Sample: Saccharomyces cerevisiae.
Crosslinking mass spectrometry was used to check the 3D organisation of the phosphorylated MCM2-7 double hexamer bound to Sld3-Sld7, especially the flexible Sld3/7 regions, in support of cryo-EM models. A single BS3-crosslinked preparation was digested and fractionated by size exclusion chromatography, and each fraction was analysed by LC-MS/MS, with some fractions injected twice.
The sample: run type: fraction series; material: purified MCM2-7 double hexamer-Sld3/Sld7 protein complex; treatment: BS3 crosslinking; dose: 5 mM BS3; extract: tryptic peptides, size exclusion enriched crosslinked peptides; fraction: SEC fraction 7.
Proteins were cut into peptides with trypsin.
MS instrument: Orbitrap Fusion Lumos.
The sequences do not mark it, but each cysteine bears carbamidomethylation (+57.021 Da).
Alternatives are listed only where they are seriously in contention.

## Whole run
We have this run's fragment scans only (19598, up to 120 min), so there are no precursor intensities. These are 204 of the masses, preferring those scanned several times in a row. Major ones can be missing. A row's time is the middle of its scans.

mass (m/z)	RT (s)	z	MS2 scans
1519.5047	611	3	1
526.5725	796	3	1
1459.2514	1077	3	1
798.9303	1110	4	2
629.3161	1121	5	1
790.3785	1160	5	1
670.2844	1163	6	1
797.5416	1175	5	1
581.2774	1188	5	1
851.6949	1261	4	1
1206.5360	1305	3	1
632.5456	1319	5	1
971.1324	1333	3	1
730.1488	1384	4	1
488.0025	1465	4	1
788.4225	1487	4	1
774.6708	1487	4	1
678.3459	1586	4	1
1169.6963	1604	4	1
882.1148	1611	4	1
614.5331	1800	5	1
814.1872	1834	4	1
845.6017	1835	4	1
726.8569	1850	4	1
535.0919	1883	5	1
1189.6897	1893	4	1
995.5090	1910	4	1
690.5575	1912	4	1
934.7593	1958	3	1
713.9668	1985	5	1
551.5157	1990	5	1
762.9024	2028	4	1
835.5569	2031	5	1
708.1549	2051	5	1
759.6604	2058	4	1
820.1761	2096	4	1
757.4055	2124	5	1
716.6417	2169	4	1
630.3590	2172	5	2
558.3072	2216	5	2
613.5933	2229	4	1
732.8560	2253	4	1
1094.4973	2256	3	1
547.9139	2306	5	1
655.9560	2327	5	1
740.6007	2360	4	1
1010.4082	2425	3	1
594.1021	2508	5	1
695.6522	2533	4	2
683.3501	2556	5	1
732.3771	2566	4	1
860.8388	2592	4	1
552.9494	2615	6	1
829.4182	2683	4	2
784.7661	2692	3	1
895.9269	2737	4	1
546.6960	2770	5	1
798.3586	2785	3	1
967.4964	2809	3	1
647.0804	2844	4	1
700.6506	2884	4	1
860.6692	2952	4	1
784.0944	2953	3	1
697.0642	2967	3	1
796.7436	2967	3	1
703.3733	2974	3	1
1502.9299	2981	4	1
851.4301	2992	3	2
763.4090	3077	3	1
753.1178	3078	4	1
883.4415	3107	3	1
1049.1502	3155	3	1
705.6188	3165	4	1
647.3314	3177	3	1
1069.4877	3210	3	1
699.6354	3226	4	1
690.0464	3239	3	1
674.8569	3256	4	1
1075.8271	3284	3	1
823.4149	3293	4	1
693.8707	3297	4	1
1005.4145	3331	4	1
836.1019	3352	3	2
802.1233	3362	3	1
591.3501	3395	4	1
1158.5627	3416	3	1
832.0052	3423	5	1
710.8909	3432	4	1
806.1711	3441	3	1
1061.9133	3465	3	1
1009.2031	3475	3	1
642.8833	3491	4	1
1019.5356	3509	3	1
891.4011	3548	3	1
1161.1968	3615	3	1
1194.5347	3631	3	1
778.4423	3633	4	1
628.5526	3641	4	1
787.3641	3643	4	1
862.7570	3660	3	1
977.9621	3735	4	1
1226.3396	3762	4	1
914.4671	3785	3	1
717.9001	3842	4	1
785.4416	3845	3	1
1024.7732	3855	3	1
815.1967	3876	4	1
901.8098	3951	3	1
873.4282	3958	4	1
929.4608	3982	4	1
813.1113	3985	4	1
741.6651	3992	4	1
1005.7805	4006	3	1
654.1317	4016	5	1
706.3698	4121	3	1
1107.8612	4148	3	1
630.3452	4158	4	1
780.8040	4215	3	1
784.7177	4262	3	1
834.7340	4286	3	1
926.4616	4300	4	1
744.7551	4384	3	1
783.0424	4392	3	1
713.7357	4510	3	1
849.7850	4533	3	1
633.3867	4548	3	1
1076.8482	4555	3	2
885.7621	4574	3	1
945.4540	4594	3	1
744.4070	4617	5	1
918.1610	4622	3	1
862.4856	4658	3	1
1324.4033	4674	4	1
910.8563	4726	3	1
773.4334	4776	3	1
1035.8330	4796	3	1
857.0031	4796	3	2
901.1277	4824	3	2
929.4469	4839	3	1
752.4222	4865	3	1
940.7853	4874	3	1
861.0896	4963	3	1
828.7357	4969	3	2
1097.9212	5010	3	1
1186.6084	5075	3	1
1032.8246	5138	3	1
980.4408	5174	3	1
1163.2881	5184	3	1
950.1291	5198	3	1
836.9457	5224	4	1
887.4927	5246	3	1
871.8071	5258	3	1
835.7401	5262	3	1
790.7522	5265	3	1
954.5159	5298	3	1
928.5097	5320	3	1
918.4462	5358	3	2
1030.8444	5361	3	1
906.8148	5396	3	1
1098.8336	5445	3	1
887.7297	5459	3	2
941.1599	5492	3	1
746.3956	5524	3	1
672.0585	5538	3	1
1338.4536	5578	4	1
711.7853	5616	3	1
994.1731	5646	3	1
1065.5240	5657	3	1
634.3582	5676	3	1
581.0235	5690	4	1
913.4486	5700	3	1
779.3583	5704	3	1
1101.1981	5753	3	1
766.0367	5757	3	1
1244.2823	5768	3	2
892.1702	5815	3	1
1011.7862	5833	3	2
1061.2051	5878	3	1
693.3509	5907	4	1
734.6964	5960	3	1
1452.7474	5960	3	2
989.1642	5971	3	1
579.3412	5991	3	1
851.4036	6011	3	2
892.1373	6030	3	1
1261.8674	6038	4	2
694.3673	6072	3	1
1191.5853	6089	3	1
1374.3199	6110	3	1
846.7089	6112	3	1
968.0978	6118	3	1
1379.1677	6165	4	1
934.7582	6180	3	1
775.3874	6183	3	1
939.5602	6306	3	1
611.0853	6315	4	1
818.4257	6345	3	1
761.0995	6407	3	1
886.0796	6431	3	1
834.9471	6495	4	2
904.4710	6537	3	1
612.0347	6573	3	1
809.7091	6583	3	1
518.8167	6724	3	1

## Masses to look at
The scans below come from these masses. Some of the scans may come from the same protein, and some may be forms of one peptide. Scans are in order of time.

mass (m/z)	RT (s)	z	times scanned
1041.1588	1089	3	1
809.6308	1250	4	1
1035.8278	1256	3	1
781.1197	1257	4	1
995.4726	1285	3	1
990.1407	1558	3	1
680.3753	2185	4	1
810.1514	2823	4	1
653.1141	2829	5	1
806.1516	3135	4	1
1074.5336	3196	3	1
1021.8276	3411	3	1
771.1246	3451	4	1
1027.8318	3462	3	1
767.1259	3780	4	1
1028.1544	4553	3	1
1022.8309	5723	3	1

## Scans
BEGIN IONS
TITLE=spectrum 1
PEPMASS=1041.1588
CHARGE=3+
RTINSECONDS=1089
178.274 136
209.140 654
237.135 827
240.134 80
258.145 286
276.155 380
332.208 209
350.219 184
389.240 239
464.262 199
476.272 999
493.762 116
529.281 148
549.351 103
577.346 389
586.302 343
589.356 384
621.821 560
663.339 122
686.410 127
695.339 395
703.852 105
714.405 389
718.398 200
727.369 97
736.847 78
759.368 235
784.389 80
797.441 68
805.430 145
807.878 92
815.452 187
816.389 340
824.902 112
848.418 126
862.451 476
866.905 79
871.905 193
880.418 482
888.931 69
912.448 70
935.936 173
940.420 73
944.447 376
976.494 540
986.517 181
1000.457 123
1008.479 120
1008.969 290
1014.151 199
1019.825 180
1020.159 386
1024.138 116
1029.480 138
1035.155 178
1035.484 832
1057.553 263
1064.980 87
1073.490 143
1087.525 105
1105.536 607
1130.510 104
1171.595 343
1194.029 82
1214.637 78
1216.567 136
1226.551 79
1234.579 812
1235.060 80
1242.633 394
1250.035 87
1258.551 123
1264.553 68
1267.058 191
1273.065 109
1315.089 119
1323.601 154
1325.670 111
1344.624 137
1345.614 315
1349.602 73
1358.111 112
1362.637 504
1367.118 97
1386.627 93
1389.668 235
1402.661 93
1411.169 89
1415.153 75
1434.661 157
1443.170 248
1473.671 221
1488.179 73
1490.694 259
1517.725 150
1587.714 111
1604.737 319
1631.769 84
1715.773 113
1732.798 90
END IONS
Interpreted peaks:
276.155	y2 +EK
389.240	y3 +I
476.272	y4 +S
589.356	y5 +I
718.398	y6 +E
805.430	y7 +S
862.451	y8 +G
976.494	y9 +N
1105.536	y10 +E
1234.579	y11 +E
1362.637	y12 +Q
1490.694	y13 +Q
1604.737	y14 +N
1732.798	y15 +Q
866.905	y15++
940.420	y16++ +M[Oxidation]
1273.065	y23++
1386.627	y25++ +NI
1443.170	y26++ +I
237.135	b2 +HV
350.219	b3 +I
464.262	b4 +N
577.346	b5 +I
714.405	b6 +H
815.452	b7 +T
986.517	b9 +GN
493.762	b9++
1057.553	b10 +A
529.281	b10++
1171.595	b11 +N
586.302	b11++
1242.633	b12 +A
621.821	b12++
1389.668	b13 +M[Oxidation]
695.339	b13++
1517.725	b14 +Q
759.368	b14++
1631.769	b15 +N
816.389	b15++
880.418	b16++ +Q
944.447	b17++ +Q
1008.969	b18++ +E
1073.490	b19++ +E
1130.510	b20++ +N
1267.058	b23++ +GSE
1323.601	b24++ +I
1367.118	b25++ +S
1488.179	b27++ +IE
258.145	y2-H2O
1087.525	y10-H2O
1216.567	y11-H2O
1344.624	y12-H2O
1345.614	y12-NH3
1473.671	y13-NH3
736.847	y13-H2O++
1587.714	y14-NH3
1715.773	y15-NH3
1264.553	y23-NH3++
1411.169	y26-CH4SO++
1434.661	y26-NH3++
332.208	b3-H2O
797.441	b7-H2O
1325.670	b13-CH4SO
807.878	b15-NH3++
871.905	b16-NH3++
935.936	b17-NH3++
1000.457	b18-NH3++
1064.980	b19-NH3++
1194.029	b22-NH3++
1258.551	b23-NH3++
1315.089	b24-NH3++
1358.111	b25-H2O++
1415.153	b26-NH3++
209.140	a2
549.351	a5
686.410	a6
1214.637	a12
1019.825	precursor-CH4SO+++
1035.155	precursor-H2O+++
1035.484	precursor-NH3+++
1020.159	precursor-CH4SO+++ M+1
Likeliest peptide: HVINIHTGNANAM[Oxidation]QNQQEENGSEISIEK (high)
Source protein: Minichromosome maintenance protein 5 (MCM5, P29496)

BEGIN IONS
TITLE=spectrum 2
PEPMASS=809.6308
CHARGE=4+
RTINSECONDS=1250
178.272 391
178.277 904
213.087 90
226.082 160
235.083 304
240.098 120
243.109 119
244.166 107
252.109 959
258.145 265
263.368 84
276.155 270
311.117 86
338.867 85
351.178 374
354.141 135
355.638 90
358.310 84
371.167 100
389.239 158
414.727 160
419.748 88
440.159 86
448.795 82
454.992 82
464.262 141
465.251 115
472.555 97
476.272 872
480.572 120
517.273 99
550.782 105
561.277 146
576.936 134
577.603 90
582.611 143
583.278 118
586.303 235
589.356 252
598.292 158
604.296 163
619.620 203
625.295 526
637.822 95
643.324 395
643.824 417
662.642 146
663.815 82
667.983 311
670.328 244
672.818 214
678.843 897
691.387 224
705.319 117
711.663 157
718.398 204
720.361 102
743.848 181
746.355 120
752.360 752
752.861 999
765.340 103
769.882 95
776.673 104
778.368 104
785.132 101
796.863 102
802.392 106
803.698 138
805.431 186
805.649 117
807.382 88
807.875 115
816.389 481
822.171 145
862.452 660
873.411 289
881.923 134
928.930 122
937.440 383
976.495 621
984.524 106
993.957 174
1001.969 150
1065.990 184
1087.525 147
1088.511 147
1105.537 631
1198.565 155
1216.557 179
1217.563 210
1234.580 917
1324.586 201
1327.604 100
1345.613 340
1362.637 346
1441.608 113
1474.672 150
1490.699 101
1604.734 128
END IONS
Relative to scan 1, the neutral mass is about 114.04 Da heavier. Shared peaks include that scan's y7, y8, y9, y10, y11, y12, y13 and y14. Shifted by that mass, divided by the ion's charge: scan 1's b2 to 351.178 (b3 here), b3 to 464.262 (b4 here), b5 to 691.387 (b6 here), b9++ to 550.782 (b10++ here), b10++ to 586.303 (b11++ here).
Interpreted peaks:
276.155	y2 +EK
389.239	y3 +I
476.272	y4 +S
589.356	y5 +I
718.398	y6 +E
805.431	y7 +S
862.452	y8 +G
976.495	y9 +N
1105.537	y10 +E
1234.580	y11 +E
1362.637	y12 +Q
1490.699	y13 +Q
1604.734	y14 +N
252.109	b2 +NH
351.178	b3 +V
464.262	b4 +I
691.387	b6 +NI
414.727	b7++ +H
465.251	b8++ +T
550.782	b10++ +GN
586.303	b11++ +A
643.324	b12++ +N
678.843	b13++ +A
752.360	b14++ +M[Oxidation]
816.389	b15++ +Q
873.411	b16++ +N
582.611	b16+++
937.440	b17++ +Q
625.295	b17+++
667.983	b18+++ +Q
1065.990	b19++ +E
258.145	y2-H2O
1087.525	y10-H2O
1088.511	y10-NH3
1217.563	y11-NH3
1345.613	y12-NH3
672.818	y12-H2O++
235.083	b2-NH3
561.277	b5-NH3
670.328	b13-NH3++
743.848	b14-NH3++
807.382	b15-H2O++
807.875	b15-NH3++
928.930	b17-NH3++
243.109	int(QN)
371.167	int(QNQ)
643.824	b12++ M+1
752.861	b14++ M+1
Likeliest peptide: NHVINIHTGNANAM[Oxidation]QNQQEENGSEISIEK (high)
Source protein: Minichromosome maintenance protein 5 (MCM5, P29496)

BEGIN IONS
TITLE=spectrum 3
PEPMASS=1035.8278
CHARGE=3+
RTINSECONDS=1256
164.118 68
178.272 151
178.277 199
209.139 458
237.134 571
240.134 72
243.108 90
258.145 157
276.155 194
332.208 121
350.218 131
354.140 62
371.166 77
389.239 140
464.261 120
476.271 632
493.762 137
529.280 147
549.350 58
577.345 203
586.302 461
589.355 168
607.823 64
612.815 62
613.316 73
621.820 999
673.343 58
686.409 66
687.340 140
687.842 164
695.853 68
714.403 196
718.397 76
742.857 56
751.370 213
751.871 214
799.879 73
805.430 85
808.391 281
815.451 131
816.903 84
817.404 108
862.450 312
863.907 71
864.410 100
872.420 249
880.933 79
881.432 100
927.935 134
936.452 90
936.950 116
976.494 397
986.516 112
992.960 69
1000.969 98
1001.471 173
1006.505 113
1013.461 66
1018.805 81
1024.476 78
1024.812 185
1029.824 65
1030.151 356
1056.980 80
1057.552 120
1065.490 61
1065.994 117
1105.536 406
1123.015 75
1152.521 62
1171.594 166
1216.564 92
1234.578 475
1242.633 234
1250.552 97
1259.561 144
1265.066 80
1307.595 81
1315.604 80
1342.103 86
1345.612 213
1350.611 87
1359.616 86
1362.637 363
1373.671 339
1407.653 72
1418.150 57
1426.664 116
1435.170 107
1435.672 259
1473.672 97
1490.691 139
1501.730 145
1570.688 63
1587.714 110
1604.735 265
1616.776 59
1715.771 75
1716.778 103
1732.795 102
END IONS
Compared with scan 1, the neutral mass is about 15.99 Da lighter. The peaks in common include that scan's y8, y9, y10, y11, y12, y13, y14 and y15. Moved by the same mass, divided by the ion's charge: scan 1's b13 to 1373.671, b13++ to 687.340, b14 to 1501.730, b14++ to 751.370, b15++ to 808.391.
Interpreted peaks:
276.155	y2 +EK
389.239	y3 +I
476.271	y4 +S
589.355	y5 +I
718.397	y6 +E
805.430	y7 +S
862.450	y8 +G
976.494	y9 +N
1105.536	y10 +E
1234.578	y11 +E
1362.637	y12 +Q
1490.691	y13 +Q
1604.735	y14 +N
1732.795	y15 +Q
1265.066	y23++
1435.170	y26++ +INI
237.134	b2 +HV
350.218	b3 +I
464.261	b4 +N
577.345	b5 +I
714.403	b6 +H
815.451	b7 +T
986.516	b9 +GN
493.762	b9++
1057.552	b10 +A
529.280	b10++
1171.594	b11 +N
586.302	b11++
1242.633	b12 +A
621.820	b12++
1373.671	b13 +M
687.340	b13++
1501.730	b14 +Q
751.370	b14++
808.391	b15++ +N
872.420	b16++ +Q
936.452	b17++ +Q
1000.969	b18++ +E
1065.490	b19++ +E
1315.604	b24++
258.145	y2-H2O
1216.564	y11-H2O
1345.612	y12-NH3
1473.672	y13-NH3
1587.714	y14-NH3
1715.771	y15-NH3
1426.664	y26-NH3++
332.208	b3-H2O
612.815	b12-H2O++
742.857	b14-NH3++
799.879	b15-NH3++
863.907	b16-NH3++
927.935	b17-NH3++
1056.980	b19-NH3++
1250.552	b23-NH3++
1350.611	b25-NH3++
209.139	a2
549.350	a5
686.409	a6
1029.824	precursor-H2O+++
1030.151	precursor-NH3+++
243.108	int(QN)
371.166	int(QNQ)
613.316	b12-H2O++ M+1
687.842	b13++ M+1
751.871	b14++ M+1
864.410	b16-NH3++ M+1
936.950	b17++ M+1
1001.471	b18++ M+1
1065.994	b19++ M+1
1435.672	y26++ M+1
1716.778	y15-NH3 M+1
Likeliest peptide: HVINIHTGNANAMQNQQEENGSEISIEK (high)
Source protein: Minichromosome maintenance protein 5 (MCM5, P29496)

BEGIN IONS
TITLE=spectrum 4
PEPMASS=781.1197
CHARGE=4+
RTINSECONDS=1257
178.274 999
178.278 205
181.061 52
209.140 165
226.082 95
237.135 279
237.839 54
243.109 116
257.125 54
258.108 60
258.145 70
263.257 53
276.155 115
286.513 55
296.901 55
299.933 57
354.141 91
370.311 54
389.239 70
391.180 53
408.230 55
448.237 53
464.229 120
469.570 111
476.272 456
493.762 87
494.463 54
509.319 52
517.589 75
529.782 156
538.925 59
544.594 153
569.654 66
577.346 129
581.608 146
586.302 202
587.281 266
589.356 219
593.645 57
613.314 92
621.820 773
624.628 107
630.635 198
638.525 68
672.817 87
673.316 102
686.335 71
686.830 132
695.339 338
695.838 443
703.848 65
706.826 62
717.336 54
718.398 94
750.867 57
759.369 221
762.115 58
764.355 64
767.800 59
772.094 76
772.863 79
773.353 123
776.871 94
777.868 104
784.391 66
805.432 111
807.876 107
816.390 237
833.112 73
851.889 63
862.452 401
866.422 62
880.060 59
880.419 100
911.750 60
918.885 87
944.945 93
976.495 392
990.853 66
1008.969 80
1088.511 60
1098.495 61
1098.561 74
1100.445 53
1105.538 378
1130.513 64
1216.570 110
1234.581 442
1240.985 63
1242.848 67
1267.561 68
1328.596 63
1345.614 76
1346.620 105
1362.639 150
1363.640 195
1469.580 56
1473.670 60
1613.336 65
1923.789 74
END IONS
The same neutral mass as scan 1, at another charge, but 3 min later. The peaks in common include scan 1's y5, y6, y7, y8, y9, y10, y11 and y12.
Interpreted peaks:
276.155	y2 +EK
389.239	y3 +I
476.272	y4 +S
589.356	y5 +I
718.398	y6 +E
805.432	y7 +S
862.452	y8 +G
976.495	y9 +N
1105.538	y10 +E
1234.581	y11 +E
1362.639	y12 +Q
237.135	b2 +HV
577.346	b5 +INI
408.230	b7++ +HT
493.762	b9++ +GN
586.302	b11++ +AN
621.820	b12++ +A
695.339	b13++ +M[Oxidation]
759.369	b14++ +Q
816.390	b15++ +N
544.594	b15+++
880.419	b16++ +Q
587.281	b16+++
1008.969	b18++ +QE
1130.513	b20++ +EN
911.750	b25+++
258.145	y2-H2O
1088.511	y10-NH3
1216.570	y11-H2O
1345.614	y12-NH3
672.817	y12-H2O++
673.316	y12-NH3++
1473.670	y13-NH3
686.335	b13-H2O++
686.830	b13-NH3++
807.876	b15-NH3++
209.140	a2
776.871	precursor-NH3++++
243.109	int(QN)
257.125	int(QQ)
258.108	int(QE)
695.838	b13++ M+1
1346.620	y12-NH3 M+1
1363.640	y12 M+1
Likeliest peptide: HVINIHTGNANAM[Oxidation]QNQQEENGSEISIEK (high)
Source protein: Minichromosome maintenance protein 5 (MCM5, P29496)

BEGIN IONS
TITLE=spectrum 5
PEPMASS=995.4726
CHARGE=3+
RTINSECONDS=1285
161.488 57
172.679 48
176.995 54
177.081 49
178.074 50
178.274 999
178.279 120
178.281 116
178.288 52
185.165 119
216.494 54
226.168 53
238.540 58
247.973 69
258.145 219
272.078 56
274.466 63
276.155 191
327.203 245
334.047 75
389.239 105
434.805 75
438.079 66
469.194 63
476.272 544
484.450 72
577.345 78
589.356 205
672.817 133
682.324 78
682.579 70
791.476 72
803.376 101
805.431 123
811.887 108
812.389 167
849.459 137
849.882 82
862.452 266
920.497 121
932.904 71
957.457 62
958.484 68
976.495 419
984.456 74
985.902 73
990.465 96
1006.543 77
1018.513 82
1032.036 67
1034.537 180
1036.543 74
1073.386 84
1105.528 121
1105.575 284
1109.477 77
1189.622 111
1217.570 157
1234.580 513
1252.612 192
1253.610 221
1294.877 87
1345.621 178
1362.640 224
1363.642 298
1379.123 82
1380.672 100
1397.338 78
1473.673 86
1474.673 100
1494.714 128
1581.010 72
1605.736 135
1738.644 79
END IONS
Relative to scan 4, the neutral mass is about 137.05 Da lighter. Recurring here: that scan's y4, y5, y7, y8, y9, y10, y11 and y12. Shifted by that mass, divided by the ion's charge: scan 4's b16++ to 811.887 (b15++ here).
Interpreted peaks:
276.155	y2 +EK
389.239	y3 +I
476.272	y4 +S
589.356	y5 +I
805.431	y7 +SE
862.452	y8 +G
976.495	y9 +N
1105.528	y10 +E
1234.580	y11 +E
1362.640	y12 +Q
327.203	b3 +VIN
577.345	b5 +IH
849.459	b8 +TGN
920.497	b9 +A
1034.537	b10 +N
1105.575	b11 +A
1252.612	b12 +M[Oxidation]
1380.672	b13 +Q
1494.714	b14 +N
811.887	b15++ +Q
258.145	y2-H2O
958.484	y9-H2O
1345.621	y12-NH3
672.817	y12-H2O++
1473.673	y13-NH3
1363.642	b13-NH3
682.324	b13-NH3++
1605.736	b15-NH3
803.376	b15-NH3++
185.165	a2
1006.543	a10
812.389	b15++ M+1
1253.610	b12 M+1
1474.673	y13-NH3 M+1
Likeliest peptide: VINIHTGNANAM[Oxidation]QNQQEENGSEISIEK (high)
Source protein: Minichromosome maintenance protein 5 (MCM5, P29496)

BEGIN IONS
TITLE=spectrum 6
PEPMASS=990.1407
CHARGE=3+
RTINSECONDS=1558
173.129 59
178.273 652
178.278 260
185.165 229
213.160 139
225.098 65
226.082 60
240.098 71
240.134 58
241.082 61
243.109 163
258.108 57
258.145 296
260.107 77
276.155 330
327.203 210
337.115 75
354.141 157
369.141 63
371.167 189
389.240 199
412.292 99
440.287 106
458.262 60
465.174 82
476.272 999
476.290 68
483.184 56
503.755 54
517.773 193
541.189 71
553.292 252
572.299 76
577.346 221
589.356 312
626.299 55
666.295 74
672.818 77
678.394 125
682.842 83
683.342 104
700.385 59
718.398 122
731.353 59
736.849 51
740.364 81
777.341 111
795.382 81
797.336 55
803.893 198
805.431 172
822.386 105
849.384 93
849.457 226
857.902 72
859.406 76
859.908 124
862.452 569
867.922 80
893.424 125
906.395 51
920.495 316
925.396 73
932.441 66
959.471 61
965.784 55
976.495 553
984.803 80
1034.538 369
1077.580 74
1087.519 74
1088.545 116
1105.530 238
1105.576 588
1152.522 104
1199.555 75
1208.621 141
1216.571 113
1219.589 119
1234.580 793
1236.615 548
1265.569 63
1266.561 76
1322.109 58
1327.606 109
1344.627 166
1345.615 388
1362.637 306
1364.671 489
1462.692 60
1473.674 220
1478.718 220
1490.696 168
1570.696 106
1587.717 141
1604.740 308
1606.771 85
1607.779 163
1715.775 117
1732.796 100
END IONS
Relative to scan 5, the neutral mass is about 16.00 Da lighter. The peaks in common include scan 5's y4, y5, y7, y8, y9, y10, y11 and y12. Moved by the same mass, divided by the ion's charge: that scan's b12 to 1236.615, b13 to 1364.671, b14 to 1478.718, b15++ to 803.893.
Interpreted peaks:
276.155	y2 +EK
389.240	y3 +I
476.272	y4 +S
589.356	y5 +I
718.398	y6 +E
805.431	y7 +S
862.452	y8 +G
976.495	y9 +N
1105.530	y10 +E
1234.580	y11 +E
1362.637	y12 +Q
1490.696	y13 +Q
1604.740	y14 +N
1732.796	y15 +Q
213.160	b2 +VI
327.203	b3 +N
440.287	b4 +I
577.346	b5 +H
678.394	b6 +T
849.457	b8 +GN
920.495	b9 +A
1034.538	b10 +N
517.773	b10++
1105.576	b11 +A
553.292	b11++
1236.615	b12 +M
1364.671	b13 +Q
682.842	b13++
1478.718	b14 +N
1606.771	b15 +Q
803.893	b15++
867.922	b16++ +Q
932.441	b17++ +E
258.145	y2-H2O
458.262	y4-H2O
700.385	y6-H2O
959.471	y9-NH3
1087.519	y10-H2O
1216.571	y11-H2O
1344.627	y12-H2O
1345.615	y12-NH3
672.818	y12-H2O++
1473.674	y13-NH3
736.849	y13-H2O++
1587.717	y14-NH3
1715.775	y15-NH3
857.902	y15-H2O++
1088.545	b11-NH3
1219.589	b12-NH3
731.353	b14-NH3++
795.382	b15-NH3++
859.406	b16-NH3++
185.165	a2
412.292	a4
1077.580	a11
1208.621	a12
240.098	int(QE-H2O)
243.109	int(QN)
258.108	int(QE)
260.107	int(MQ)
371.167	int(QNQ)
683.342	b13++ M+1
859.908	b16-NH3++ M+1
1607.779	b15 M+1
Likeliest peptide: VINIHTGNANAMQNQQEENGSEISIEK (high)
Source protein: Minichromosome maintenance protein 5 (MCM5, P29496)

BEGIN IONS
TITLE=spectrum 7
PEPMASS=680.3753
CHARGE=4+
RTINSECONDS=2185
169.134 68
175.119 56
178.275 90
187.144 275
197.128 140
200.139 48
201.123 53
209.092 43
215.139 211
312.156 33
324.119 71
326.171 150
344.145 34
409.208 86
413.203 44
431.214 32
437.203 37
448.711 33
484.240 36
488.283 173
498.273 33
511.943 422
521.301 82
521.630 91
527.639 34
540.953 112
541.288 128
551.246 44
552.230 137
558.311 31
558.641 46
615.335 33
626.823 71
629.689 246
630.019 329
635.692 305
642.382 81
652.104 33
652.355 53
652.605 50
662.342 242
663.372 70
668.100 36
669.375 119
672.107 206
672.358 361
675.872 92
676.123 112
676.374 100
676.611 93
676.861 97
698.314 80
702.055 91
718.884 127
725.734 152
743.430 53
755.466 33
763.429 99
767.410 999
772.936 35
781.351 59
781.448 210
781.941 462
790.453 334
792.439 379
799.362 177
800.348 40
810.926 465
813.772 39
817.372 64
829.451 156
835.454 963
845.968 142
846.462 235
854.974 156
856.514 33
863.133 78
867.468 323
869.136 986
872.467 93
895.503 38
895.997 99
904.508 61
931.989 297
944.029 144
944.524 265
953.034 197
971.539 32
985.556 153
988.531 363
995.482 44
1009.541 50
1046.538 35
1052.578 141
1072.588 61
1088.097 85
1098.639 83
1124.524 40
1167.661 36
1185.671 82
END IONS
Interpreted peaks:
175.119	y1 +R
488.283	y4 +EAI
498.273	y8++
626.823	y10++ +QE
662.342	y11++ +A
718.884	y12++ +I
767.410	y13++ +P
511.943	y13+++
810.926	y14++ +S
540.953	y14+++
867.468	y15++ +L
931.989	y16++ +E
988.531	y17++ +L
1052.578	y18++ +K
702.055	y18+++
1088.097	y19++ +A
725.734	y19+++
763.429	y20+++ +L
792.439	y21+++ +S
835.454	y22+++ +E
869.136	y23+++ +T
652.104	y23++++
215.139	b2 +IT
431.214	b4 +ES
615.335	b6 +LA
743.430	b7 +K
856.514	b8 +L
985.556	b9 +E
1098.639	b10 +L
1185.671	b11 +S
197.128	b2-H2O
326.171	b3-H2O
413.203	b4-H2O
1167.661	b11-H2O
187.144	a2
675.872	precursor-H2O++++
676.123	precursor-NH3++++
200.139	int(AK)
201.123	int(SL)
344.145	int(VDE)
541.288	y14+++ M+1
652.355	y23++++ M+1
652.605	y23++++ M+2
676.374	precursor-NH3++++ M+1
Likeliest peptide: ITESLAKLELSPIAQERHVDEAIR (high)
Source protein: Minichromosome maintenance protein 5 (MCM5, P29496)

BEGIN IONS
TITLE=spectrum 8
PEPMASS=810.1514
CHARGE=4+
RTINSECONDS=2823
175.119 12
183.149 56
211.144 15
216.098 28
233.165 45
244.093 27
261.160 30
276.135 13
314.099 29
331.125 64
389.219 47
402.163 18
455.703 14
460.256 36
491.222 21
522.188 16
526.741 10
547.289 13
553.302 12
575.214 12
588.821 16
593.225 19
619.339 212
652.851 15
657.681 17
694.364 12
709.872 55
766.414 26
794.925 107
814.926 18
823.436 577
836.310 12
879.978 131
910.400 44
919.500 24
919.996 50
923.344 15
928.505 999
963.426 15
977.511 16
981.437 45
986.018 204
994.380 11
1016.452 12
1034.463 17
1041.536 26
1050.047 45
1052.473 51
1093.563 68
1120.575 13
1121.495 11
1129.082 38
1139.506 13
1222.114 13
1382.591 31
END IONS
Interpreted peaks:
175.119	y1 +R
553.302	y10++
588.821	y11++ +A
652.851	y12++ +Q
709.872	y13++ +N
766.414	y14++ +L
794.925	y15++ +G
823.436	y16++ +G
879.978	y17++ +I
928.505	y18++ +P
619.339	y18+++
986.018	y19++ +D
657.681	y19+++
1050.047	y20++ +Q
1093.563	y21++ +S
1129.082	y22++ +A
1222.114	y24++ +DA
261.160	b2 +LF
389.219	b3 +Q
460.256	b4 +A
547.289	b5 +S
910.400	b8 +TM[Oxidation]D
981.437	b9 +A
1052.473	b10 +A
1139.506	b11 +S
1382.591	b13 +QD
814.926	y16-NH3++
919.500	y18-H2O++
919.996	y18-NH3++
977.511	y19-NH3++
1041.536	y20-NH3++
1120.575	y22-NH3++
963.426	b9-H2O
1034.463	b10-H2O
1121.495	b11-H2O
233.165	a2
183.149	int(PI-CO)
211.144	int(PI)
216.098	int(SQ)
244.093	int(QD)
276.135	int(FQ)
331.125	int(SQD)
402.163	int(ASQD)
Likeliest peptide: LFQASTM[Oxidation]DAASQDPIGGLNQASGTSLSEIRR (high)
Source protein: Minichromosome maintenance protein 5 (MCM5, P29496)

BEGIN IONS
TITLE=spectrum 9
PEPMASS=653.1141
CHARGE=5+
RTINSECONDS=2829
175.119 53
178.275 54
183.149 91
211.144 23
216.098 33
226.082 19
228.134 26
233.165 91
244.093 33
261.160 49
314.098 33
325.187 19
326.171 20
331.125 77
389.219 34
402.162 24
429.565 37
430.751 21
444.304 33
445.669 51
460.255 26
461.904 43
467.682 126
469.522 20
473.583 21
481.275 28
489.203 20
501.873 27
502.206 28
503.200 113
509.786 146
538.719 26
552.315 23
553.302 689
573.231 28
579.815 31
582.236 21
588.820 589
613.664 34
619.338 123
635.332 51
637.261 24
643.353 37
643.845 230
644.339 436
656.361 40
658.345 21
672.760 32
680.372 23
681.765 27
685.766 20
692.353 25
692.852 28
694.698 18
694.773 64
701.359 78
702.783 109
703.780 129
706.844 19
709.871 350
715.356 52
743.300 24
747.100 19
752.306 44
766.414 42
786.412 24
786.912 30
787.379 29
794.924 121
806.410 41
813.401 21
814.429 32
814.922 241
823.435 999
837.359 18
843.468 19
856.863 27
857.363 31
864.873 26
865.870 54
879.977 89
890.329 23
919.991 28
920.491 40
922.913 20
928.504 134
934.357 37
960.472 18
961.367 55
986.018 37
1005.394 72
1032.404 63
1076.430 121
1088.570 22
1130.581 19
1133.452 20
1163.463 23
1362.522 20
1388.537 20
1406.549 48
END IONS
Compared with scan 8, the neutral mass is about 23.96 Da heavier. The peaks in common include scan 8's y13++, y14++, y15++, y16++, y17++, y18++, y18+++ and y19++. Shifted by that mass: that scan's b8 to 934.357, b9 to 1005.394, b10 to 1076.430, b11 to 1163.463, b13 to 1406.549.
Interpreted peaks:
175.119	y1 +R
444.304	y3 +IR
430.751	y7++
481.275	y8++ +T
509.786	y9++ +G
553.302	y10++ +S
588.820	y11++ +A
709.871	y13++ +NQ
473.583	y13+++
766.414	y14++ +L
794.924	y15++ +G
823.435	y16++ +G
879.977	y17++ +I
928.504	y18++ +P
619.338	y18+++
986.018	y19++ +D
261.160	b2 +LF
389.219	b3 +Q
460.255	b4 +A
934.357	b8
1005.394	b9 +A
1076.430	b10 +A
1163.463	b11 +S
1406.549	b13 +QD
643.353	y5-NH3
843.468	y7-NH3
1088.570	y10-NH3
579.815	y11-H2O++
643.845	y12-H2O++
644.339	y12-NH3++
701.359	y13-NH3++
786.412	y15-NH3++
814.429	y16-H2O++
814.922	y16-NH3++
919.991	y18-NH3++
1388.537	b13-H2O
233.165	a2
183.149	int(PI-CO)
211.144	int(PI)
216.098	int(SQ)
228.134	int(LN)
244.093	int(QD)
325.187	int(PIGG)
326.171	int(DPI)
331.125	int(SQD)
402.162	int(ASQD)
552.315	int(PIGGLN)
786.912	y15-NH3++ M+1
920.491	y18-NH3++ M+1
Likeliest peptide: LFQASTM[Oxidation]DAASQDPIGGLNQASGTSLSEIRR, carrying an aluminium ion in place of three protons (+23.958 Da) at an undetermined site (fairly high)
Source protein: Minichromosome maintenance protein 5 (MCM5, P29496)

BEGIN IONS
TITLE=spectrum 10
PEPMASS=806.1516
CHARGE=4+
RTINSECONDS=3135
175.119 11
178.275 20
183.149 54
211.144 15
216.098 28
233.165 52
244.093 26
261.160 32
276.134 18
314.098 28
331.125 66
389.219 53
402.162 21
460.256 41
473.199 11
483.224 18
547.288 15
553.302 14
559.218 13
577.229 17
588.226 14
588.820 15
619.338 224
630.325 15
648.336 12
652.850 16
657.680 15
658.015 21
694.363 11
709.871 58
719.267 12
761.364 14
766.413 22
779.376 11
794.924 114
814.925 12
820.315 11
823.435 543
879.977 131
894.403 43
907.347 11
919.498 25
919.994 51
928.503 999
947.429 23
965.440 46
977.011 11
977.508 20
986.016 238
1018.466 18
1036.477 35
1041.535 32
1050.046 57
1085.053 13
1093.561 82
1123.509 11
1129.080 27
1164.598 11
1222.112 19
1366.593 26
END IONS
Against scan 8, the neutral mass is about 16.00 Da lighter. The peaks in common include that scan's y18++, y18+++, y19++, y19+++, y20++, y21++, y22++ and y24++. Shifted by that mass: scan 8's b8 to 894.403, b9 to 965.440, b10 to 1036.477, b11 to 1123.509, b13 to 1366.593.
Interpreted peaks:
175.119	y1 +R
553.302	y10++
588.820	y11++ +A
652.850	y12++ +Q
709.871	y13++ +N
766.413	y14++ +L
794.924	y15++ +G
823.435	y16++ +G
879.977	y17++ +I
928.503	y18++ +P
619.338	y18+++
986.016	y19++ +D
657.680	y19+++
1050.046	y20++ +Q
1093.561	y21++ +S
1129.080	y22++ +A
1164.598	y23++ +A
1222.112	y24++ +D
261.160	b2 +LF
389.219	b3 +Q
460.256	b4 +A
547.288	b5 +S
648.336	b6 +T
779.376	b7 +M
894.403	b8 +D
965.440	b9 +A
1036.477	b10 +A
1123.509	b11 +S
1366.593	b13 +QD
814.925	y16-NH3++
919.498	y18-H2O++
919.994	y18-NH3++
977.011	y19-H2O++
977.508	y19-NH3++
1041.535	y20-NH3++
1085.053	y21-NH3++
630.325	b6-H2O
761.364	b7-H2O
947.429	b9-H2O
1018.466	b10-H2O
233.165	a2
183.149	int(PI-CO)
211.144	int(PI)
216.098	int(SQ)
244.093	int(QD)
276.134	int(FQ)
331.125	int(SQD)
402.162	int(ASQD)
658.015	y19+++ M+1
Likeliest peptide: LFQASTMDAASQDPIGGLNQASGTSLSEIRR (high)
Source protein: Minichromosome maintenance protein 5 (MCM5, P29496)

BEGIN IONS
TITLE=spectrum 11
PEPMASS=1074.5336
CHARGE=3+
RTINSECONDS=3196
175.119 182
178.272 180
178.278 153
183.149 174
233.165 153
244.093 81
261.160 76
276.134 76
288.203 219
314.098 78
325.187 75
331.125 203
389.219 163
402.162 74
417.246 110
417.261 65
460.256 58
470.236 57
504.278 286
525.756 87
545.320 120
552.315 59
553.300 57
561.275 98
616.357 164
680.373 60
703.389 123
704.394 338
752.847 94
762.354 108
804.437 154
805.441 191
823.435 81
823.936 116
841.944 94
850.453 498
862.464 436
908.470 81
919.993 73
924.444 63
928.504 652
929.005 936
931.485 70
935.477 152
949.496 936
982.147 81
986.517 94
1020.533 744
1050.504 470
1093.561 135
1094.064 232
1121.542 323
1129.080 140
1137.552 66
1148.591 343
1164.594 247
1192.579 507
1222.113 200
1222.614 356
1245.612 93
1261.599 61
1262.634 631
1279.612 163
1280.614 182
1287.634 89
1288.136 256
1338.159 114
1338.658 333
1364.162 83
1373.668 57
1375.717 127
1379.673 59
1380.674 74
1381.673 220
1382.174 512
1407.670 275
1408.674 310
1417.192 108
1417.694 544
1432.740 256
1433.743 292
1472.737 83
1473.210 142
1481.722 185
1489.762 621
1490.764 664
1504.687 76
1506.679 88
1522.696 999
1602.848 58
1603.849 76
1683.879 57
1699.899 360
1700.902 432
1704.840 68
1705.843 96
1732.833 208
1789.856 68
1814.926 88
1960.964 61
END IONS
Same neutral mass as scan 10, in a different charge state. Shared peaks include that scan's y1, y10++, y16++, y18++, y21++, y22++, y23++ and y24++.
Interpreted peaks:
175.119	y1 +R
553.300	y10++
823.435	y16++
928.504	y18++ +PI
1093.561	y21++ +SQD
1129.080	y22++ +A
1164.594	y23++ +A
1222.113	y24++ +D
1287.634	y25++ +M
1338.159	y26++ +T
1381.673	y27++ +S
1417.192	y28++ +A
261.160	b2 +LF
389.219	b3 +Q
460.256	b4 +A
919.993	y18-NH3++
1408.674	y28-NH3++
762.354	b7-NH3
233.165	a2
823.936	y16++ M+1
929.005	y18++ M+1
1094.064	y21++ M+1
1222.614	y24++ M+1
1288.136	y25++ M+1
1338.658	y26++ M+1
1382.174	y27++ M+1
Likeliest peptide: LFQASTMDAASQDPIGGLNQASGTSLSEIRR (fairly high)
Source protein: Minichromosome maintenance protein 5 (MCM5, P29496)

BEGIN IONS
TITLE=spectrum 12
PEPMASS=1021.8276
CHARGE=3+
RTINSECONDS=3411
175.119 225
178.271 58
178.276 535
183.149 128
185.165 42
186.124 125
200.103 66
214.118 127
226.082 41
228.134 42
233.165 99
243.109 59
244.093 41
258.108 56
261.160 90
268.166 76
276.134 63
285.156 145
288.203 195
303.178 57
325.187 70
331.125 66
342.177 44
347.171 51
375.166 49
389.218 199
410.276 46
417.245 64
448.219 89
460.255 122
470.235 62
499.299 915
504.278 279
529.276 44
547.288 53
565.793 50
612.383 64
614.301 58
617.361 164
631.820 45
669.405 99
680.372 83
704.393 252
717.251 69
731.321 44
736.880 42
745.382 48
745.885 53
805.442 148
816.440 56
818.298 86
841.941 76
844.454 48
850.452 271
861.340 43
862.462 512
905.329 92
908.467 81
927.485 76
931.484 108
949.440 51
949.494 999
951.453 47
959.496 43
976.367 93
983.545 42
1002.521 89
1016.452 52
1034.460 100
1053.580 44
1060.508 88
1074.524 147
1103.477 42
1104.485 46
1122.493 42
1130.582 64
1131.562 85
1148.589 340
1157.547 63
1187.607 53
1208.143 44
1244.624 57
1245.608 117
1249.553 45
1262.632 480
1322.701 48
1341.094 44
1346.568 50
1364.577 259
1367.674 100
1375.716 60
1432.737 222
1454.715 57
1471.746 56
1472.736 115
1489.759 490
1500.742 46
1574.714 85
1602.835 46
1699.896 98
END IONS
Interpreted peaks:
175.119	y1 +R
288.203	y2 +I
417.245	y3 +E
504.278	y4 +S
617.361	y5 +L
704.393	y6 +S
805.442	y7 +T
862.462	y8 +G
949.494	y9 +S
1148.589	y11 +QA
1262.632	y12 +N
631.820	y12++
1375.716	y13 +L
1432.737	y14 +G
1489.759	y15 +G
745.382	y15++
1602.835	y16 +I
1699.896	y17 +P
850.452	y17++
261.160	b2 +LF
389.218	b3 +Q
460.255	b4 +A
547.288	b5 +S
1034.460	b10
1249.553	b12 +SQ
1364.577	b13 +D
1574.714	b15 +PI
844.454	y8-H2O
931.484	y9-H2O
1002.521	y10-H2O
1130.582	y11-H2O
1131.562	y11-NH3
565.793	y11-H2O++
1244.624	y12-H2O
1245.608	y12-NH3
1471.746	y15-H2O
1472.736	y15-NH3
841.941	y17-NH3++
529.276	b5-H2O
1016.452	b10-H2O
1103.477	b11-H2O
1346.568	b13-H2O
233.165	a2
200.103	int(QA)
228.134	int(LN)
243.109	int(NQ)
244.093	int(QD)
258.108	int(DAA)
268.166	int(PIG)
276.134	int(FQ)
285.156	int(GLN)
325.187	int(PIGG)
331.125	int(SQD)
342.177	int(GGLN)
347.171	int(FQA)
745.885	y15++ M+1
1104.485	b11-H2O M+1
Likeliest peptide: LFQAST[Dehydrated]M[Oxidation]DAASQDPIGGLNQASGTSLSEIR (low) / LFQASTM[Oxidation]D[Dehydrated]AASQDPIGGLNQASGTSLSEIR (very low)
Too few site-determining ions to place the modification firmly.
Source protein: Minichromosome maintenance protein 5 (MCM5, P29496), if the peptide is right

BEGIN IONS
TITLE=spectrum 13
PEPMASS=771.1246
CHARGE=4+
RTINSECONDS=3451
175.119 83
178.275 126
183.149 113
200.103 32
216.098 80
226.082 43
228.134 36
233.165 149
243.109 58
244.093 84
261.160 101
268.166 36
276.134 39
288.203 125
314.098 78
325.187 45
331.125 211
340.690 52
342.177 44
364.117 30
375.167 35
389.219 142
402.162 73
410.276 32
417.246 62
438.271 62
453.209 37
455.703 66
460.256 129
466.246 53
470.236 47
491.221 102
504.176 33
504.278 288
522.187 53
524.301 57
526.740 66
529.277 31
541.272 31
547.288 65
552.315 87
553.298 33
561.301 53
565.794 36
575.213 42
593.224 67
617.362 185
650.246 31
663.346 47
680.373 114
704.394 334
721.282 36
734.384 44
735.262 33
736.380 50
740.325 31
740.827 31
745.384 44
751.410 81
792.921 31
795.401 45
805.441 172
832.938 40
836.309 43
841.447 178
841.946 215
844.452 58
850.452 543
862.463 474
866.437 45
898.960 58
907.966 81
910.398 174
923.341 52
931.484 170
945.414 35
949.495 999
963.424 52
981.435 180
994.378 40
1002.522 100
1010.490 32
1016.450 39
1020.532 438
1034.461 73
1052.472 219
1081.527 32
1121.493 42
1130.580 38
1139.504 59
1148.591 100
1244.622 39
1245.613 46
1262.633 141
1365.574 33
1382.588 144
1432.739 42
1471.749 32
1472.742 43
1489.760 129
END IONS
Against scan 8, this peptide measures about 156.11 Da lighter. Recurring here: scan 8's b4, b5, b8, b9, b10, b11, b13 and y1. Shifted by that mass, divided by the ion's charge: scan 8's y16++ to 745.384 (y15++ here), y18++ to 850.452 (y17++ here), y19++ to 907.966 (y18++ here).
Interpreted peaks:
175.119	y1 +R
288.203	y2 +I
417.246	y3 +E
504.278	y4 +S
617.362	y5 +L
704.394	y6 +S
805.441	y7 +T
862.463	y8 +G
949.495	y9 +S
1020.532	y10 +A
1148.591	y11 +Q
1262.633	y12 +N
1432.739	y14 +GL
1489.760	y15 +G
745.384	y15++
850.452	y17++ +PI
907.966	y18++ +D
261.160	b2 +LF
389.219	b3 +Q
460.256	b4 +A
547.288	b5 +S
910.398	b8 +TM[Oxidation]D
981.435	b9 +A
1052.472	b10 +A
1139.504	b11 +S
1382.588	b13 +QD
844.452	y8-H2O
931.484	y9-H2O
466.246	y9-H2O++
1002.522	y10-H2O
1130.580	y11-H2O
565.794	y11-H2O++
1244.622	y12-H2O
1245.613	y12-NH3
1471.749	y15-H2O
1472.742	y15-NH3
736.380	y15-H2O++
792.921	y16-H2O++
841.447	y17-H2O++
841.946	y17-NH3++
898.960	y18-H2O++
529.277	b5-H2O
963.424	b9-H2O
1034.461	b10-H2O
1121.493	b11-H2O
1365.574	b13-NH3
233.165	a2
200.103	int(QA)
216.098	int(SQ)
228.134	int(LN)
243.109	int(NQ)
244.093	int(QD)
268.166	int(PIG)
276.134	int(FQ)
325.187	int(PIGG)
331.125	int(SQD)
342.177	int(GGLN)
364.117	int(TM[Oxidation]D)
402.162	int(ASQD)
438.271	int(PIGGL)
552.315	int(PIGGLN)
Likeliest peptide: LFQASTM[Oxidation]DAASQDPIGGLNQASGTSLSEIR (high)
Source protein: Minichromosome maintenance protein 5 (MCM5, P29496)

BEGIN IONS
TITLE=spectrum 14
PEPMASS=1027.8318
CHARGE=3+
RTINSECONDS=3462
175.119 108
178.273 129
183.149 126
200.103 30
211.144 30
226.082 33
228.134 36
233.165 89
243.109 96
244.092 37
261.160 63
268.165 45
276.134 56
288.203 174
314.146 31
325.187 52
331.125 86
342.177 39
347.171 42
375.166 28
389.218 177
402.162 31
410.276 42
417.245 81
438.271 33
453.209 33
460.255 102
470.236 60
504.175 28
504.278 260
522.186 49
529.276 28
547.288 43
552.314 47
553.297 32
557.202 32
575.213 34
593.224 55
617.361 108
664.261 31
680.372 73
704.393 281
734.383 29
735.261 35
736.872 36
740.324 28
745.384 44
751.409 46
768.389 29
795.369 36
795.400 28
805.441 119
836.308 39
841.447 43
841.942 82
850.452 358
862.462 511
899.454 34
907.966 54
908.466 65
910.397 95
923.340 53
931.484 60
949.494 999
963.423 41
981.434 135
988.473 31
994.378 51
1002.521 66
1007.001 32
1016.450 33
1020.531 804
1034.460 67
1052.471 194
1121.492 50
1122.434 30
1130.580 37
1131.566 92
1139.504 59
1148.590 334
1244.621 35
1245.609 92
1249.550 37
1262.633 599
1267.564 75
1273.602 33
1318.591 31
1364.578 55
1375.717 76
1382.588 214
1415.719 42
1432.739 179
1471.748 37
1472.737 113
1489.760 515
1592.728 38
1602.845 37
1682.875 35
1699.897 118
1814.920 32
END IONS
The same neutral mass as scan 13, at another charge and at about the same time. Recurring here: that scan's y10, y11, y12, y14, y15, y15++, y17++ and y18++.
Interpreted peaks:
175.119	y1 +R
288.203	y2 +I
417.245	y3 +E
504.278	y4 +S
617.361	y5 +L
704.393	y6 +S
805.441	y7 +T
862.462	y8 +G
949.494	y9 +S
1020.531	y10 +A
1148.590	y11 +Q
1262.633	y12 +N
1375.717	y13 +L
1432.739	y14 +G
1489.760	y15 +G
745.384	y15++
1602.845	y16 +I
1699.897	y17 +P
850.452	y17++
1814.920	y18 +D
907.966	y18++
261.160	b2 +LF
389.218	b3 +Q
460.255	b4 +A
547.288	b5 +S
795.369	b7 +TM[Oxidation]
910.397	b8 +D
981.434	b9 +A
1052.471	b10 +A
1139.504	b11 +S
1267.564	b12 +Q
1382.588	b13 +D
1592.728	b15 +PI
931.484	y9-H2O
1002.521	y10-H2O
1130.580	y11-H2O
1131.566	y11-NH3
1244.621	y12-H2O
1245.609	y12-NH3
1415.719	y14-NH3
1471.748	y15-H2O
1472.737	y15-NH3
736.872	y15-NH3++
1682.875	y17-NH3
841.447	y17-H2O++
841.942	y17-NH3++
899.454	y18-NH3++
1007.001	y20-NH3++
529.276	b5-H2O
963.423	b9-H2O
988.473	b10-CH4SO
1034.460	b10-H2O
1121.492	b11-H2O
1249.550	b12-H2O
1318.591	b13-CH4SO
1364.578	b13-H2O
233.165	a2
183.149	int(PI-CO)
200.103	int(QA)
211.144	int(PI)
228.134	int(LN)
243.109	int(NQ)
244.092	int(QD)
268.165	int(PIG)
276.134	int(FQ)
314.146	int(NQA)
325.187	int(PIGG)
331.125	int(SQD)
342.177	int(GGLN)
347.171	int(FQA)
402.162	int(ASQD)
438.271	int(PIGGL)
552.314	int(PIGGLN)
908.466	y18++ M+1
Likeliest peptide: LFQASTM[Oxidation]DAASQDPIGGLNQASGTSLSEIR (high)
Source protein: Minichromosome maintenance protein 5 (MCM5, P29496)

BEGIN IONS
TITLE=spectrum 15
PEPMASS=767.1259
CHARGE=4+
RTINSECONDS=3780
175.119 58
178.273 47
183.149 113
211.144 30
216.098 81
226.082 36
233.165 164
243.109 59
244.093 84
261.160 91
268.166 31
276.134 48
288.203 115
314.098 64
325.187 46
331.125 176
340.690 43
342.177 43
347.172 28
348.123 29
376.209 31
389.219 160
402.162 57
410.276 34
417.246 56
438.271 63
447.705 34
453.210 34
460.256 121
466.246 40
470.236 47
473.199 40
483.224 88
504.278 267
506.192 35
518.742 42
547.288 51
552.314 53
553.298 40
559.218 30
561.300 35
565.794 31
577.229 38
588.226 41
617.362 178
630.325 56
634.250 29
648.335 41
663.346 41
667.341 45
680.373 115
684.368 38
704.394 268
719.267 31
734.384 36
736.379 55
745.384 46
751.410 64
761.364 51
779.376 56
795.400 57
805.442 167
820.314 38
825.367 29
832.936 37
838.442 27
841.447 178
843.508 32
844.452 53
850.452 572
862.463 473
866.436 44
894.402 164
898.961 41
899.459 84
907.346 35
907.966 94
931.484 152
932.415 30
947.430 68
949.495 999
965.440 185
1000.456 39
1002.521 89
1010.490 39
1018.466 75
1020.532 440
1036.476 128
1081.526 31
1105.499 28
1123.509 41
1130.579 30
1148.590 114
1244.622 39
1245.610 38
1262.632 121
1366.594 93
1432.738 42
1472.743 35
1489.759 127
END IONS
Compared with scan 13, the neutral mass is about 15.99 Da lighter. Shared peaks include scan 13's y10, y11, y12, y14, y15, y15++, y17++ and y18++. Shifted by that mass: that scan's b8 to 894.402, b9 to 965.440, b10 to 1036.476, b11 to 1123.509, b13 to 1366.594.
Interpreted peaks:
175.119	y1 +R
288.203	y2 +I
417.246	y3 +E
504.278	y4 +S
617.362	y5 +L
704.394	y6 +S
805.442	y7 +T
862.463	y8 +G
949.495	y9 +S
1020.532	y10 +A
1148.590	y11 +Q
1262.632	y12 +N
1432.738	y14 +GL
1489.759	y15 +G
745.384	y15++
850.452	y17++ +PI
907.966	y18++ +D
261.160	b2 +LF
389.219	b3 +Q
460.256	b4 +A
547.288	b5 +S
648.335	b6 +T
779.376	b7 +M
894.402	b8 +D
965.440	b9 +A
1036.476	b10 +A
1123.509	b11 +S
1366.594	b13 +QD
844.452	y8-H2O
931.484	y9-H2O
466.246	y9-H2O++
1002.521	y10-H2O
1130.579	y11-H2O
565.794	y11-H2O++
1244.622	y12-H2O
1245.610	y12-NH3
1472.743	y15-NH3
736.379	y15-H2O++
841.447	y17-H2O++
898.961	y18-H2O++
899.459	y18-NH3++
630.325	b6-H2O
761.364	b7-H2O
947.430	b9-H2O
1018.466	b10-H2O
1105.499	b11-H2O
233.165	a2
183.149	int(PI-CO)
211.144	int(PI)
216.098	int(SQ)
243.109	int(NQ)
244.093	int(QD)
268.166	int(PIG)
276.134	int(FQ)
325.187	int(PIGG)
331.125	int(SQD)
342.177	int(GGLN)
347.172	int(FQA)
348.123	int(TMD)
402.162	int(ASQD)
438.271	int(PIGGL)
552.314	int(PIGGLN)
Likeliest peptide: LFQASTMDAASQDPIGGLNQASGTSLSEIR (high)
Source protein: Minichromosome maintenance protein 5 (MCM5, P29496)

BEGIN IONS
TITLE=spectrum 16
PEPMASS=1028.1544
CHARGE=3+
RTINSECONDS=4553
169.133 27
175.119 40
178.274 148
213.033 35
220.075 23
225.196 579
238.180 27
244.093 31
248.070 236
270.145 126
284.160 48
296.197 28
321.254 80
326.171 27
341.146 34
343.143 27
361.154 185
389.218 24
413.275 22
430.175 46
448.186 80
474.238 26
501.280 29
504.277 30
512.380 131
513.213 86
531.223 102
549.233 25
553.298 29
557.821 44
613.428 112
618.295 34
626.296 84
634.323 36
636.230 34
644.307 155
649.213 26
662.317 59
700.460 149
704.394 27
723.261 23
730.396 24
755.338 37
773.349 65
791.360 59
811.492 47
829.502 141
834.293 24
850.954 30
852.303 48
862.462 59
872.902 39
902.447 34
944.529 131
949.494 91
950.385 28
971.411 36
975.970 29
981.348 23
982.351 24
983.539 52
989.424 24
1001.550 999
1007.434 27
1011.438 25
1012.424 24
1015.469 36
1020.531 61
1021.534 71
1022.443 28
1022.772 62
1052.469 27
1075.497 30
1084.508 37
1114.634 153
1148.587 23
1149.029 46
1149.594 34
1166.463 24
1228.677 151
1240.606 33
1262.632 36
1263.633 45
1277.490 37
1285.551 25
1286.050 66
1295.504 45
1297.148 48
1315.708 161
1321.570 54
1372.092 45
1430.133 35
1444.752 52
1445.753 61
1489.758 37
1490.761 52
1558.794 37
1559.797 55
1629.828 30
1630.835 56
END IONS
Against scan 14, the neutral mass is about 0.97 Da heavier. The peaks in common include that scan's b10, y1, y4, y6, y8, y9, y10 and y11.
Interpreted peaks:
175.119	y1 +R
504.277	y4 +SEI
704.394	y6 +SL
862.462	y8 +GT
949.494	y9 +S
1020.531	y10 +A
1148.587	y11 +Q
389.218	b3 +LFQ
1052.469	b10
1021.534	y10 M+1
Likeliest peptide: LFQASTM[Oxidation]DAASQDPIGGLN[Deamidated]QASGTSLSEIR (low) / LFQASTM[Oxidation]DAASQ[Deamidated]DPIGGLNQASGTSLSEIR (very low) / LFQASTM[Oxidation]DAASQDPIGGLNQASGTSLSEIR isolated at M+1 (very low)
Source protein: Minichromosome maintenance protein 5 (MCM5, P29496), if the peptide is right

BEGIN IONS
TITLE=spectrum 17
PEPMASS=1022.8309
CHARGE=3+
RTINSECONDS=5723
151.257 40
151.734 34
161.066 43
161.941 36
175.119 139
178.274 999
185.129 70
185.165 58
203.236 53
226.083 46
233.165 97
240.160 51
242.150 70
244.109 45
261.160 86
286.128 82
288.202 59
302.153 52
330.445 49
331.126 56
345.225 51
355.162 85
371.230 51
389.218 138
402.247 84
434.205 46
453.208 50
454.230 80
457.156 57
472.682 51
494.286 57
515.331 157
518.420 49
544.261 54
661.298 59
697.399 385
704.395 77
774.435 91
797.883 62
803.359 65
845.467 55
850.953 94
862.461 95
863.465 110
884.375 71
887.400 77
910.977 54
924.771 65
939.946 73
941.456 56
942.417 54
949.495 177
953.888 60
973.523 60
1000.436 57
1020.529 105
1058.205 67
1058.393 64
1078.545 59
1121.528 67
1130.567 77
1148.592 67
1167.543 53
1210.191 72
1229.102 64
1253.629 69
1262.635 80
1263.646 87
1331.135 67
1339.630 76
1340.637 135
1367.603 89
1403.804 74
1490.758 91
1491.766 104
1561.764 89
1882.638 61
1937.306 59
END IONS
Interpreted peaks:
175.119	y1 +R
288.202	y2 +I
704.395	y6
862.461	y8 +GT
949.495	y9 +S
1020.529	y10 +A
1148.592	y11 +Q
1262.635	y12 +N
261.160	b2 +LF
389.218	b3 +Q
233.165	a2
863.465	y8 M+1
1263.646	y12 M+1
Likeliest peptide: LFQASTMDAASQDPIGGLNQASGTSLSEIR isolated at M+1 (very low) / LFQASTMDAASQDPIGGLN[Deamidated]QASGTSLSEIR (very low) / LFQASTMDAASQ[Deamidated]DPIGGLNQASGTSLSEIR (very low)
Source protein: Minichromosome maintenance protein 5 (MCM5, P29496), if the peptide is right

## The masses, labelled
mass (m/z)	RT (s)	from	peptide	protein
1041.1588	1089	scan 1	HVINIHTGNANAM[Oxidation]QNQQEENGSEISIEK	MCM5
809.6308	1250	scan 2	NHVINIHTGNANAM[Oxidation]QNQQEENGSEISIEK	MCM5
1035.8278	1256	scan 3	HVINIHTGNANAMQNQQEENGSEISIEK	MCM5
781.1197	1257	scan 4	HVINIHTGNANAM[Oxidation]QNQQEENGSEISIEK	MCM5
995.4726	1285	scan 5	VINIHTGNANAM[Oxidation]QNQQEENGSEISIEK	MCM5
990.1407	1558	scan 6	VINIHTGNANAMQNQQEENGSEISIEK	MCM5
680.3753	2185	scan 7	ITESLAKLELSPIAQERHVDEAIR	MCM5
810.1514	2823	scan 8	LFQASTM[Oxidation]DAASQDPIGGLNQASGTSLSEIRR	MCM5
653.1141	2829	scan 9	LFQASTM[Oxidation]DAASQDPIGGLNQASGTSLSEIRR plus an aluminium ion in place of three protons (+23.958 Da), site not determined	MCM5
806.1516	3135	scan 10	LFQASTMDAASQDPIGGLNQASGTSLSEIRR	MCM5
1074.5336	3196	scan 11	LFQASTMDAASQDPIGGLNQASGTSLSEIRR	MCM5
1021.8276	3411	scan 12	LFQAST[Dehydrated]M[Oxidation]DAASQDPIGGLNQASGTSLSEIR (only a guess)	MCM5, if the peptide is right
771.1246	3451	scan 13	LFQASTM[Oxidation]DAASQDPIGGLNQASGTSLSEIR	MCM5
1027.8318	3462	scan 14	LFQASTM[Oxidation]DAASQDPIGGLNQASGTSLSEIR	MCM5
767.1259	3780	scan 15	LFQASTMDAASQDPIGGLNQASGTSLSEIR	MCM5
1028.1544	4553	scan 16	LFQASTM[Oxidation]DAASQDPIGGLN[Deamidated]QASGTSLSEIR (uncertain)	MCM5, if the peptide is right
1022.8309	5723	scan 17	LFQASTMDAASQDPIGGLNQASGTSLSEIR isolated at M+1 (only a guess)	MCM5, if the peptide is right

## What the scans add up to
- Scans 1, 2, 3, 4, 5, 6, 7, 8, 9, 10, 11, 13, 14 and 15: 6 peptides of Minichromosome maintenance protein 5 (MCM5, P29496). These scans cover residues 570-598 and 659-713 of its 775 residues. Scans 12, 16 and 17 may belong here too.